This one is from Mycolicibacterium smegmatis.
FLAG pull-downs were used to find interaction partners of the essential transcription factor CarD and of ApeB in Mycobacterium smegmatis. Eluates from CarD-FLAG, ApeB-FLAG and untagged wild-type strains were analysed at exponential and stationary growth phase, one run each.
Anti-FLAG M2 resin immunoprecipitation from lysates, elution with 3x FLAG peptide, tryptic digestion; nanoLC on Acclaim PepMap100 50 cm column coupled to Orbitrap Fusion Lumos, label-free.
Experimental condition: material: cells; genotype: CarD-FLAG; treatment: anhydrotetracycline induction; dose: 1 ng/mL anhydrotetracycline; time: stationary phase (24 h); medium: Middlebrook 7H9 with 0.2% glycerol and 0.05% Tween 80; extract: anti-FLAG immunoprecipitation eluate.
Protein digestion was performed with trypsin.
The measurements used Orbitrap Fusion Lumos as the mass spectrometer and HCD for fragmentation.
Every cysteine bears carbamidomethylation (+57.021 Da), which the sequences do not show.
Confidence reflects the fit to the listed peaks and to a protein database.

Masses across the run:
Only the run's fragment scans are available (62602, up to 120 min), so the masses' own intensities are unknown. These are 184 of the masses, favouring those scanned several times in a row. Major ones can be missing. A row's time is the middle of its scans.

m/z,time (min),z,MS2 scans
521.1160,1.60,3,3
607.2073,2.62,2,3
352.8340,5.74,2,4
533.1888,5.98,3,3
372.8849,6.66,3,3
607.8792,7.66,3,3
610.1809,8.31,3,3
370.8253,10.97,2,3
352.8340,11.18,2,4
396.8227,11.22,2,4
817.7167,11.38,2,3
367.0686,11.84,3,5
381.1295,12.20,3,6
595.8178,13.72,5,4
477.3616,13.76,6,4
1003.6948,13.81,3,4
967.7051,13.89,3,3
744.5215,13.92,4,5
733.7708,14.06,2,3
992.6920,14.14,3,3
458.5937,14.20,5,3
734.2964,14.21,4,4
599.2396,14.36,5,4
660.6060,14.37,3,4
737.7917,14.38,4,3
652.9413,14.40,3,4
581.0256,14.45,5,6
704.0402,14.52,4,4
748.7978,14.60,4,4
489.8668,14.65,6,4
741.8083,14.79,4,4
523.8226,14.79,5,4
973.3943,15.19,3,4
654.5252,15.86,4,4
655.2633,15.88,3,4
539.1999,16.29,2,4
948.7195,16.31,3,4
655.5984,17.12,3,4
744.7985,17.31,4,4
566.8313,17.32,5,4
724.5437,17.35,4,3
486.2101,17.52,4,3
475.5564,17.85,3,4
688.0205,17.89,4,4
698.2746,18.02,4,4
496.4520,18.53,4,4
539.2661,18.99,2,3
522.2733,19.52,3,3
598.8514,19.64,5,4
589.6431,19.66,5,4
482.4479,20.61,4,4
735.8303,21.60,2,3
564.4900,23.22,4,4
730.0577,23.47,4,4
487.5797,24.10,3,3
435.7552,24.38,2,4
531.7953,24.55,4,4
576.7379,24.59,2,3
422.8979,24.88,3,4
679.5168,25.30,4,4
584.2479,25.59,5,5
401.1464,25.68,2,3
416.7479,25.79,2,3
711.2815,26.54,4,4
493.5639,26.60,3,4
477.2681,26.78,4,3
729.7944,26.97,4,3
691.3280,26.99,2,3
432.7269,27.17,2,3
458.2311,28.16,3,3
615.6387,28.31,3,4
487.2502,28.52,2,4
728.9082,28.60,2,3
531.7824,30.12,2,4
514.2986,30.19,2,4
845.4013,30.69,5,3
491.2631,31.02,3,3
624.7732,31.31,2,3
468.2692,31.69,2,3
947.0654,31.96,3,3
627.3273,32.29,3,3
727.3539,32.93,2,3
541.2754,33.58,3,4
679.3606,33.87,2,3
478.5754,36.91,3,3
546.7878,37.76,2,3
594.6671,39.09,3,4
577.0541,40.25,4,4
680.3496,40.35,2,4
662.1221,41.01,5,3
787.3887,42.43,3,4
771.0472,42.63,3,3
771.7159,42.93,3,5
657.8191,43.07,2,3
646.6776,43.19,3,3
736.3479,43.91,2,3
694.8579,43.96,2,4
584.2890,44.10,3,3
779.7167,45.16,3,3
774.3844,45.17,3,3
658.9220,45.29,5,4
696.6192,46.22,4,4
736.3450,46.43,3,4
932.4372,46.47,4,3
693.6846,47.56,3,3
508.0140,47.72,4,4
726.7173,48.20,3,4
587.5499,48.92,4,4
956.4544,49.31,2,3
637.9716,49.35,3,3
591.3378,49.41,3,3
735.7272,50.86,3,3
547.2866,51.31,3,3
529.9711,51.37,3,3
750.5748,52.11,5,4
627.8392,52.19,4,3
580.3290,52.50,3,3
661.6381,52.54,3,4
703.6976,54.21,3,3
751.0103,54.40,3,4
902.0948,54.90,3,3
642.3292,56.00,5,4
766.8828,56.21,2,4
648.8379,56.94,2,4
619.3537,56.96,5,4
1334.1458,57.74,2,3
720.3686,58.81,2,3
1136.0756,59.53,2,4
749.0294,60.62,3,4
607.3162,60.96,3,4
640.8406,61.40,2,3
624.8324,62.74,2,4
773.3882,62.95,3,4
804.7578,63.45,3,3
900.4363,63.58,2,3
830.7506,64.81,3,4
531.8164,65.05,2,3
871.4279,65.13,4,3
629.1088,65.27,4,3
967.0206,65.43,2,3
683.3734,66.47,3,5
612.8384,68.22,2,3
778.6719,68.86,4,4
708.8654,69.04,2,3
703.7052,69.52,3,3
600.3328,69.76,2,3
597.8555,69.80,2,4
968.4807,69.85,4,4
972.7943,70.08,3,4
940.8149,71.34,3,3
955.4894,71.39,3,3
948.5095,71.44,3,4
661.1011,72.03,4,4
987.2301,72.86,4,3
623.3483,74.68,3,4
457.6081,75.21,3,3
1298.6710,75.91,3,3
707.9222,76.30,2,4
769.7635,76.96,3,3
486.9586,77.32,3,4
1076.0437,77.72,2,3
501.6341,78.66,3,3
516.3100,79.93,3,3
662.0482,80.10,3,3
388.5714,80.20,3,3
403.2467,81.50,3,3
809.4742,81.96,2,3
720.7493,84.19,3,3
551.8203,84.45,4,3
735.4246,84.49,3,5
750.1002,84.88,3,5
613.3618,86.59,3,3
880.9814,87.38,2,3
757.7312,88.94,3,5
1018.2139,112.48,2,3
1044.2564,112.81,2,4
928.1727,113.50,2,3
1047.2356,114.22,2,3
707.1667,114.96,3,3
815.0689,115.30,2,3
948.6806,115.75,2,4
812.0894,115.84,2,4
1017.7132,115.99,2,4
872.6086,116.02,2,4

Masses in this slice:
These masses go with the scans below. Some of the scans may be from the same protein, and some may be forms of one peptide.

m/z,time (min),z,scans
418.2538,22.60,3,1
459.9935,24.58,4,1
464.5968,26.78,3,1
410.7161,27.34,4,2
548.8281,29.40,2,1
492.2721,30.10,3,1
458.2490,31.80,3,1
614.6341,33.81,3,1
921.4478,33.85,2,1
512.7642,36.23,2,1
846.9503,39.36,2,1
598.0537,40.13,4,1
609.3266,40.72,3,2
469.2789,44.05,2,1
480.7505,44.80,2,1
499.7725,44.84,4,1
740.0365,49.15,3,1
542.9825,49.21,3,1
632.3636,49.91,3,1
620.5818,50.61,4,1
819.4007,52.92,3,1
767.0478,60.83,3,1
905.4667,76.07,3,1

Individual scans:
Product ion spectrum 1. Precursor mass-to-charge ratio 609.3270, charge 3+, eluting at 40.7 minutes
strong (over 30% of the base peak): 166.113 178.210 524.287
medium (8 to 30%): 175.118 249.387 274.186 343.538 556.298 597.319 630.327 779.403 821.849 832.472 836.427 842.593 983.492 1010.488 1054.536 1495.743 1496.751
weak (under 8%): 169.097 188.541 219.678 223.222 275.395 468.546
Peptide call: [+42.0106]-TGPRLPDGFAVQVDRR, 90%
Peak annotations:
166.113: y2²⁺
175.118: y1
524.287: y9²⁺
630.327: y11²⁺
779.403: b7
836.427: b8
983.492: b9
1054.536: b10
1495.743: b14
1496.751: b14 isotope

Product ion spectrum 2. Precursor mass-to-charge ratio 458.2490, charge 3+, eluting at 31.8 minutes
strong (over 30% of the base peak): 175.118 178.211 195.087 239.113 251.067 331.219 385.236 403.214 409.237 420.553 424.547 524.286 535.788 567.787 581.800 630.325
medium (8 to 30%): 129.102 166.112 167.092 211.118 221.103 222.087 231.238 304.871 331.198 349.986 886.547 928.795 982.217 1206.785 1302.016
Relative to scan 1, this peptide measures about 453.23 Da lighter. Shared peaks include scan 1's y1, y2²⁺, y9²⁺ and y11²⁺.
Peptide call: LPDGFAVQVDRR, 90%
Peak annotations:
166.112: y2²⁺
175.118: y1
331.219: y2
420.553: y11³⁺
524.286: y9²⁺
581.800: y10²⁺
630.325: y11²⁺

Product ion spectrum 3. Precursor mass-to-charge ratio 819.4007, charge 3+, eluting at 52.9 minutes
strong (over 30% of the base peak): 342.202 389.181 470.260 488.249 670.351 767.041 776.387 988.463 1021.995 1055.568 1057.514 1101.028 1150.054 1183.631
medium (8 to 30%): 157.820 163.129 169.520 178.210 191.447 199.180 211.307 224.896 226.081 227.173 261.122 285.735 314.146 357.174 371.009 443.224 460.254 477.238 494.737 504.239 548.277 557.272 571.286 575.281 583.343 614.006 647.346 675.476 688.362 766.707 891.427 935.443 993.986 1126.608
Peptide call: SAPSAGGFIDRYVFPDGELTGSGR, 90%
Peak annotations:
477.238: y5
494.737: y10²⁺
548.277: internal IDRY
766.707: y22³⁺
767.041: y22³⁺ isotope
776.387: y8
988.463: y10
1021.995: y19²⁺
1057.514: y20²⁺
1101.028: y21²⁺
Likely co-fragmented peptide: LIDLGAPEIIVNNEK [z=2] - b2 227.173, b3 342.202, y4 504.239, b6 583.343, y9 1055.568, y10 1126.608, y11 1183.631

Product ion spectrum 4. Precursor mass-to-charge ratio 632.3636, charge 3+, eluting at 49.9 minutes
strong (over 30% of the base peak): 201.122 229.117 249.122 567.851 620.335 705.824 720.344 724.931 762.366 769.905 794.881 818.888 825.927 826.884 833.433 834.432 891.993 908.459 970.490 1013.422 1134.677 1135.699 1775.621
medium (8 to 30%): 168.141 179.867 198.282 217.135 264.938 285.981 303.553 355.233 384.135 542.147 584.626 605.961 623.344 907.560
Peptide call: LGFETNVVQLHQVLAVK, 45%
Peak annotations:
567.851: y10²⁺
724.931: y13²⁺
907.560: y8
970.490: b9-H2O
1134.677: y10

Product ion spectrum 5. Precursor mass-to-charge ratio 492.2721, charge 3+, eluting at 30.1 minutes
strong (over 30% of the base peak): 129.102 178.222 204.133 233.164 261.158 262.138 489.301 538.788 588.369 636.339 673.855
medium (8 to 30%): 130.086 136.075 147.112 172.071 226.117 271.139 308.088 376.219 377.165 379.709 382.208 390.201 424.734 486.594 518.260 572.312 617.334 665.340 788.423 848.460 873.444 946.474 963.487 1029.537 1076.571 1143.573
Peptide call: KNGVLDYLRPDGK, 99%
Peak annotations:
129.102: y1-H2O
130.086: y1-NH3
136.075: Imm-Y
147.112: y1
172.071: internal NG
204.133: y2
226.117: b2-NH3
271.139: internal NGV
382.208: b4-NH3
424.734: y7²⁺
486.594: parent-NH3³⁺
538.788: y9²⁺
572.312: y5
636.339: b11²⁺
665.340: y12-NH3²⁺
673.855: y12²⁺
848.460: y7
963.487: y8
1076.571: y9

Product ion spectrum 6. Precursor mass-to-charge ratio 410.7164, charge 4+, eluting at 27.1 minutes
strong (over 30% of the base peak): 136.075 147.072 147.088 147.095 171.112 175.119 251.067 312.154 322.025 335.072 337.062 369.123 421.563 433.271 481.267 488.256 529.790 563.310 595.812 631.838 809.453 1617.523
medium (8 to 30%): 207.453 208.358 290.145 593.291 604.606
Peptide call: no confident match

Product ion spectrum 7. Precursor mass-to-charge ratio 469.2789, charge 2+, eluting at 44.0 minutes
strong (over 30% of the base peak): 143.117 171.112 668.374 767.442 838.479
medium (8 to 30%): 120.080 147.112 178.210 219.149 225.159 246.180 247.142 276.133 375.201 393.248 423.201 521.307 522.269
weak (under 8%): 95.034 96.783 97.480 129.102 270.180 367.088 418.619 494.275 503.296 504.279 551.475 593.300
Peptide call: VAVFQFVK, 99%
Peak annotations:
120.080: Imm-F
129.102: y1-H2O
143.117: a2
147.112: y1
171.112: b2
219.149: internal VF-CO
246.180: y2
247.142: internal VF
270.180: b3
276.133: internal FQ
375.201: internal VFQ
393.248: y3
423.201: internal FQF
503.296: y4-H2O
504.279: y4-NH3
521.307: y4
522.269: internal VFQF
668.374: y5
767.442: y6
838.479: y7

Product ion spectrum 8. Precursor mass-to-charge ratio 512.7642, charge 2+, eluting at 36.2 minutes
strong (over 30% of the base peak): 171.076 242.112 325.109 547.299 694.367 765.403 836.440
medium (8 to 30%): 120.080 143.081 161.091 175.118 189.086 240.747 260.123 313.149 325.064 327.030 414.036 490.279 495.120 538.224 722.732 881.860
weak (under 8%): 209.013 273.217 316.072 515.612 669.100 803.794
Peptide call: STAAFGMALR, 99%
Peak annotations:
120.080: Imm-F
143.081: internal AA
161.091: a2
171.076: b2-H2O
175.118: y1
189.086: b2
242.112: b3-H2O
260.123: b3
313.149: b4-H2O
490.279: y4
547.299: y5
694.367: y6
765.403: y7
836.440: y8

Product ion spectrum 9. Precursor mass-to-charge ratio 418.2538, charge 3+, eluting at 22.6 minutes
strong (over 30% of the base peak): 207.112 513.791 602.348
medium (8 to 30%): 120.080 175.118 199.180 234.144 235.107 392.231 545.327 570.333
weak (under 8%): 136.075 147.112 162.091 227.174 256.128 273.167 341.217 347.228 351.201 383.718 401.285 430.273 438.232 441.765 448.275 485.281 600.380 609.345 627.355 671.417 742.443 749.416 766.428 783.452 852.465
Peptide call: LLGSVPANVARR, 99%
Peak annotations:
175.118: y1
199.180: a2
227.174: b2
383.718: y7-NH3²⁺
392.231: y7²⁺
441.765: y8²⁺
485.281: y9²⁺
513.791: y10²⁺
570.333: y11²⁺
609.345: internal PANVAR
766.428: y7-NH3
783.452: y7
Likely co-fragmented peptide: SFGPTISK [z=2] - y1 147.112, y2 234.144, b2 235.107, y3 347.228, y4 448.275, y5 545.327, y6 602.348, y7 749.416

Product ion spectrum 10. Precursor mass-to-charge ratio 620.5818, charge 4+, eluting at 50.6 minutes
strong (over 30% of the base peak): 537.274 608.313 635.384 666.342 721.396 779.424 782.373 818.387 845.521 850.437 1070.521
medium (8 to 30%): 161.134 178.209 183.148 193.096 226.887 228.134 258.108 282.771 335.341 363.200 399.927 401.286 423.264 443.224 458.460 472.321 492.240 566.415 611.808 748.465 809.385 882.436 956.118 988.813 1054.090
Peptide call: AADVLKDEGYKMAGNAPIYAILR, 90%
Peak annotations:
258.108: b3
401.286: y3
423.264: y7²⁺
472.321: y4
635.384: y5
748.465: y6
782.373: b15²⁺
809.385: b16-NH3²⁺
845.521: y7
Likely co-fragmented peptide: GLGYEIASAFGR [z=2] - b3 228.134, y5 537.274, y6 608.313, y7 721.396, y8 850.437, y10 1070.521

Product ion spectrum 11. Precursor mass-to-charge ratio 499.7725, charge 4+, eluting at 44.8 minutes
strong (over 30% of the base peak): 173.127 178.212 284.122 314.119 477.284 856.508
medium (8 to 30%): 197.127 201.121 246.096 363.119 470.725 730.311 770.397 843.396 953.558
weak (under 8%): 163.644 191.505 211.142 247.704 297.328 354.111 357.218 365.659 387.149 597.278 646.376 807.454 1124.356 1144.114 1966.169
Peptide call: no reliable match

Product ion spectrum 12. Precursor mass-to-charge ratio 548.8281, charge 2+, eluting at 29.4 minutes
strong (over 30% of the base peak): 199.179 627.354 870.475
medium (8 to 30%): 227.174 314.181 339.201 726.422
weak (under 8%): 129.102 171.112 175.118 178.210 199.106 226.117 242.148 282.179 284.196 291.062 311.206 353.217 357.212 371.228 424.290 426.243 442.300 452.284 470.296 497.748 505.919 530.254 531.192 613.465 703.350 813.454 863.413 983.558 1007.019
Against scan 9, this peptide measures about 156.10 Da lighter. Shared peaks include scan 9's b2 and y1. Shifted by that mass, divided by the ion's charge: that scan's y7 to 627.354 (y6 here), y7²⁺ to 314.181 (y6²⁺ here).
Peptide call: LLGSVPANVAR, 99%
Peak annotations:
171.112: internal LG
175.118: y1
199.179: a2
227.174: b2
284.196: b3
314.181: y6²⁺
353.217: b4-H2O
357.212: internal LGSV
371.228: b4
442.300: a5
452.284: b5-H2O
470.296: b5
627.354: y6
726.422: y7
813.454: y8
870.475: y9
983.558: y10

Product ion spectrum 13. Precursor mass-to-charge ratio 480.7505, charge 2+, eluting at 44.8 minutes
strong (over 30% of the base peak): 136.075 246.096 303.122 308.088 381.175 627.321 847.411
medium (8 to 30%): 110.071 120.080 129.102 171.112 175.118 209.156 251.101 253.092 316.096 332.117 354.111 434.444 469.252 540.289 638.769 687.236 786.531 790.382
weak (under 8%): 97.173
Peptide call: LGYSAFFR, 99%
Peak annotations:
120.080: Imm-F
136.075: Imm-Y
171.112: b2
175.118: y1
251.101: internal YS
469.252: y3
540.289: y4
627.321: y5
790.382: y6
847.411: y7

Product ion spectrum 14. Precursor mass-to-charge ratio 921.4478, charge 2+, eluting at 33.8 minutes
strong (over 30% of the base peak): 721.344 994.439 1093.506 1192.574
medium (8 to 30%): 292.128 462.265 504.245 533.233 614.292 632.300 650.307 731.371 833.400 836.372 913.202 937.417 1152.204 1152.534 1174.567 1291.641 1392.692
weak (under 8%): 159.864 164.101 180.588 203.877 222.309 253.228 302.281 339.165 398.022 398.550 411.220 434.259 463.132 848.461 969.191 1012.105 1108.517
Peptide call: SAYQTVVVGTDGSDSSLR, 99%
Peak annotations:
292.128: internal YQ
462.265: y4
533.233: b5-H2O
632.300: b6-H2O
650.307: b6
721.344: y7
731.371: b7-H2O
833.400: y16-H2O²⁺
836.372: y8
937.417: y9
994.439: y10
1093.506: y11
1174.567: y12-H2O
1192.574: y12
1291.641: y13
1392.692: y14

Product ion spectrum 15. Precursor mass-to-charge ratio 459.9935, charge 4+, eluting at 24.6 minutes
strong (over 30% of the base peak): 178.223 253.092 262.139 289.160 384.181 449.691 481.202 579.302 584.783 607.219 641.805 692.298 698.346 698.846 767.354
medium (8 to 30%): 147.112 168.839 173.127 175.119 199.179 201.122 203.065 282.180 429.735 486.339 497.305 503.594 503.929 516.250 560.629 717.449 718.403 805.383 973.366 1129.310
Peptide call: TGGLLLNHCITRPDNR, 99%
Peak annotations:
175.119: y1
289.160: y2
503.594: y12³⁺
503.929: y12³⁺ isotope
516.250: y8²⁺
579.302: y15³⁺
584.783: y9²⁺
641.805: y10²⁺
698.346: y11²⁺
698.846: y11²⁺ isotope

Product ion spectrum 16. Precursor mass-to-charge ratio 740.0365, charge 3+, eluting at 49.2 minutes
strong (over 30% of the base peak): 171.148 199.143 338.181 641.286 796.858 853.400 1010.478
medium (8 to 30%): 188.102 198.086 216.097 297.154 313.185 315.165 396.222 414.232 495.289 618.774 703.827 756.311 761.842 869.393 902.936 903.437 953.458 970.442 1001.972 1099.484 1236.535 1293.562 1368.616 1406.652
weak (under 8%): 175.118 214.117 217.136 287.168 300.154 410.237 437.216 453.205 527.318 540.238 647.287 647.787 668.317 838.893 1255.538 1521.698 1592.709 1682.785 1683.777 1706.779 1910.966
Peptide call: VVNTVLADLGHETLDTSDYR, 99%
Peak annotations:
171.148: a2
175.118: y1
188.102: internal NT-CO
198.086: internal NT-H2O
199.143: b2
214.117: internal VN
216.097: internal NT
297.154: internal VNT-H2O
300.154: internal LAD
313.185: b3
315.165: internal VNT
338.181: y2
396.222: b4-H2O
414.232: b4
453.205: y3
495.289: b5-H2O
540.238: y4
618.774: y10²⁺
641.286: y5
647.287: y11²⁺
647.787: y11²⁺ isotope
703.827: y12²⁺
756.311: y6
796.858: y14²⁺
853.400: y15²⁺
869.393: y7
902.936: y16²⁺
903.437: y16²⁺ isotope
953.458: y17²⁺
970.442: y8
1001.972: y18-NH3²⁺
1010.478: y18²⁺
1099.484: y9
1236.535: y10
1293.562: y11
1406.652: y12
1592.709: y14

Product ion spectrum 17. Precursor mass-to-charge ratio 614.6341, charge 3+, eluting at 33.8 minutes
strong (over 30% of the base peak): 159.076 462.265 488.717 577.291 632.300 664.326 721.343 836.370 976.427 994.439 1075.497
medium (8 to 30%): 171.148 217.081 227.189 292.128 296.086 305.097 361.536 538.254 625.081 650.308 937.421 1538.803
The same neutral mass as scan 14, at another charge and at about the same time. Recurring here: that scan's b6, y4, y7, y8, y9 and y10.
Peptide call: SAYQTVVVGTDGSDSSLR, 99%
Peak annotations:
159.076: b2
217.081: internal TD
292.128: internal YQ
462.265: y4
488.717: y10-H2O²⁺
538.254: y11-H2O²⁺
577.291: y5
632.300: b6-H2O
650.308: b6
664.326: y6
721.343: y7
836.370: y8
937.421: y9
976.427: y10-H2O
994.439: y10
1075.497: y11-H2O

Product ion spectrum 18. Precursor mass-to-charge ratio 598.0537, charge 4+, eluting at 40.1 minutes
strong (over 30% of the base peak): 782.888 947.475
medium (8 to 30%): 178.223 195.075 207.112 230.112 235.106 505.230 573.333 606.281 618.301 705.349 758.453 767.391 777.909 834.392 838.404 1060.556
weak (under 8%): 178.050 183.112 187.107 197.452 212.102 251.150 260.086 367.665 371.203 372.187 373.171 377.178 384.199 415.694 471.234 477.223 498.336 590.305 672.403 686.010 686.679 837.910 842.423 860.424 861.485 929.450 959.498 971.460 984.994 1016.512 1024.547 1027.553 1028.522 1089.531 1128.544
Peptide call: AYVSGDLEPHGVHPGDPYPLLR, 90%
Peak annotations:
207.112: a2
235.106: b2
260.086: internal SGD
373.171: internal SGDL
498.336: y4
686.010: y19³⁺
758.453: y6
777.909: y14²⁺
842.423: y15²⁺
947.475: y17-H2O²⁺
984.994: y18²⁺
1027.553: y9
Likely co-fragmented peptide: TQFGYHLLEVTSRQD [z=3] - b2 230.112, b3 377.178, y4 505.230, y5 606.281, y6 705.349, y7 834.392, y9 1060.556, b9 1089.531

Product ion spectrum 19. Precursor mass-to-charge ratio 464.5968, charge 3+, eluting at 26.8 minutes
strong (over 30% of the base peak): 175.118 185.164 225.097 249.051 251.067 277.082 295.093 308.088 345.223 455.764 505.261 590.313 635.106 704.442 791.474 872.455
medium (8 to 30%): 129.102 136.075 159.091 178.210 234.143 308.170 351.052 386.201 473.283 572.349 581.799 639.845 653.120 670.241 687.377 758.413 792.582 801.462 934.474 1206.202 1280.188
Peptide call: IVGLHNADNIVAR, 99%
Peak annotations:
175.118: y1
185.164: a2
308.170: internal GLH
345.223: y3
505.261: y9²⁺
572.349: y5
581.799: y11-NH3²⁺
590.313: y11²⁺
639.845: y12²⁺
687.377: y6
758.413: y7
872.455: y8
934.474: b9

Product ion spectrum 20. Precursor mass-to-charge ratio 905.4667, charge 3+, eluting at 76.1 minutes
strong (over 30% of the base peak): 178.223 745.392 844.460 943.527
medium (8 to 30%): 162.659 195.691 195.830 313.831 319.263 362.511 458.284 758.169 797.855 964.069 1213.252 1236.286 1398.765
Peptide call: STADELVETAEGLGGLDIVVNNAGITR, 60%
Peak annotations:
745.392: y7
844.460: y8
943.527: y9
1398.765: y14

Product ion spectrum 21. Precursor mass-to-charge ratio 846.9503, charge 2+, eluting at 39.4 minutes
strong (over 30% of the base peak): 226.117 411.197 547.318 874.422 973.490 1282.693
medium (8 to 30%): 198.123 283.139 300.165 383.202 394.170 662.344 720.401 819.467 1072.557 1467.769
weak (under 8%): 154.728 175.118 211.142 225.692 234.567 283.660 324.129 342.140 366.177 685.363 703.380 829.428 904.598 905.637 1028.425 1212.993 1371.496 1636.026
Peptide call: PQGQPLVVPDDGLTTR, 99%
Peak annotations:
175.118: y1
198.123: a2
211.142: internal PL
226.117: b2
283.139: b3
383.202: a4
394.170: b4-NH3
411.197: b4
547.318: y5
662.344: y6
703.380: b7-NH3
720.401: b7
819.467: b8
874.422: y8
973.490: y9
1072.557: y10
1282.693: y12
1467.769: y14

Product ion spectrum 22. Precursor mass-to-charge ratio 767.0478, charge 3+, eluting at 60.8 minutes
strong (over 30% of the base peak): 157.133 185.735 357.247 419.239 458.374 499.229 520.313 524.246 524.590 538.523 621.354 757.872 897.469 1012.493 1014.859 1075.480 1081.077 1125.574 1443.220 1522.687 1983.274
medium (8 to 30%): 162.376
Peptide call: LAAEQHDFYVLDEFTYPLK, 90%
Peak annotations:
157.133: a2
357.247: y3
520.313: y4
621.354: y5
897.469: y7
1012.493: y8
1075.480: b9
1125.574: y9

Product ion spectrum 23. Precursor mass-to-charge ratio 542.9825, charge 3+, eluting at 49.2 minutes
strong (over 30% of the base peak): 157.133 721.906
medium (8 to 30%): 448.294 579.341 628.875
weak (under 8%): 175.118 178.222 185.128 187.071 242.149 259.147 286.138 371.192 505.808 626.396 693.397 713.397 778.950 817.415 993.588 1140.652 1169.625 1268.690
Peptide call: AIGEVFDLRPAAIVR, 99%
Peak annotations:
157.133: a2
175.118: y1
185.128: b2
187.071: internal GE
242.149: b3
286.138: internal GEV
371.192: b4
448.294: y8²⁺
505.808: y9²⁺
579.341: y10²⁺
626.396: y6
628.875: y11²⁺
693.397: y12²⁺
713.397: y13-NH3²⁺
721.906: y13²⁺
993.588: y9-NH3
1140.652: y10-NH3
1169.625: b11

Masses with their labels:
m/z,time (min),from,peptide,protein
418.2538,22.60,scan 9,LLGSVPANVARR,UspA domain protein (I7GAK0)
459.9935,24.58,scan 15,TGGLLLNHCITRPDNR,Cyclopropane fatty-acyl-phospholipid synthase (I7FML1)
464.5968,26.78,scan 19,IVGLHNADNIVAR,mftF
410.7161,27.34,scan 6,unassigned,-
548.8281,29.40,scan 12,LLGSVPANVAR,UspA domain protein (I7GAK0)
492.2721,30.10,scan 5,KNGVLDYLRPDGK,metK
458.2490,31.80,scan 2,LPDGFAVQVDRR,mftF
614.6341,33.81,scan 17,SAYQTVVVGTDGSDSSLR,UspA domain protein (I7GAK0)
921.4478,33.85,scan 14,SAYQTVVVGTDGSDSSLR,UspA domain protein (I7GAK0)
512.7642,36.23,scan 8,STAAFGMALR,cobA
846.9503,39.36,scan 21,PQGQPLVVPDDGLTTR,cobA
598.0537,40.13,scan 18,AYVSGDLEPHGVHPGDPYPLLR,Cyclopropane fatty-acyl-phospholipid synthase (I7FML1)
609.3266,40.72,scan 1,[+42.0106]-TGPRLPDGFAVQVDRR,mftF
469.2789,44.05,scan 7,VAVFQFVK,cobA
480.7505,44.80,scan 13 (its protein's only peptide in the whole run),LGYSAFFR,Monooxygenase (A0QQC1) (rests on one peptide)
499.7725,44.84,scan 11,unassigned,-
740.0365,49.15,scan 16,VVNTVLADLGHETLDTSDYR,metK
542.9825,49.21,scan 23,AIGEVFDLRPAAIVR,metK
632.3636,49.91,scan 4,LGFETNVVQLHQVLAVK (only a guess),"Cyclopropane fatty-acyl-phospholipid synthase (I7FML1), if the peptide is right"
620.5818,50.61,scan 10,AADVLKDEGYKMAGNAPIYAILR,UspA domain protein (I7GAK0)
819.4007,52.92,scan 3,SAPSAGGFIDRYVFPDGELTGSGR,Cyclopropane fatty-acyl-phospholipid synthase (I7FML1)
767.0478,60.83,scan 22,LAAEQHDFYVLDEFTYPLK,cobA
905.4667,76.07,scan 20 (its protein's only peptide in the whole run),STADELVETAEGLGGLDIVVNNAGITR (uncertain),"Short-chain dehydrogenase/reductase SDR (I7G970), if the peptide is right (rests on one peptide)"

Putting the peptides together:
- Scans 1, 2 and 19: 3 peptides of Pre-mycofactocin glycosyltransferase (mftF, A0QSC1). These scans cover residues 2-17 and 192-204 of its 470 residues.
- Scans 3, 15 and 18: 3 peptides of Cyclopropane fatty-acyl-phospholipid synthase (MSMEI_6119, I7FML1). These scans cover residues 74-95 and 303-342 of its 437 residues. Scan 4 may belong here too.
- Scans 5, 16 and 23: 3 peptides of S-adenosylmethionine synthase (metK, A0QWT3). These scans cover residues 165-177, 219-238 and 345-359 of its 399 residues.
- Scans 7, 8, 21 and 22: 4 peptides of Cob(I)alamin adenosyltransferase (cobA, I7G0D8). These scans cover residues 2-17, 36-45, 53-60 and 124-142 of its 204 residues.
- Scans 9, 10, 12, 14 and 17: 4 peptides of UspA domain protein (MSMEI_3722, I7GAK0). These scans cover residues 2-19, 50-72 and 125-136 of its 147 residues.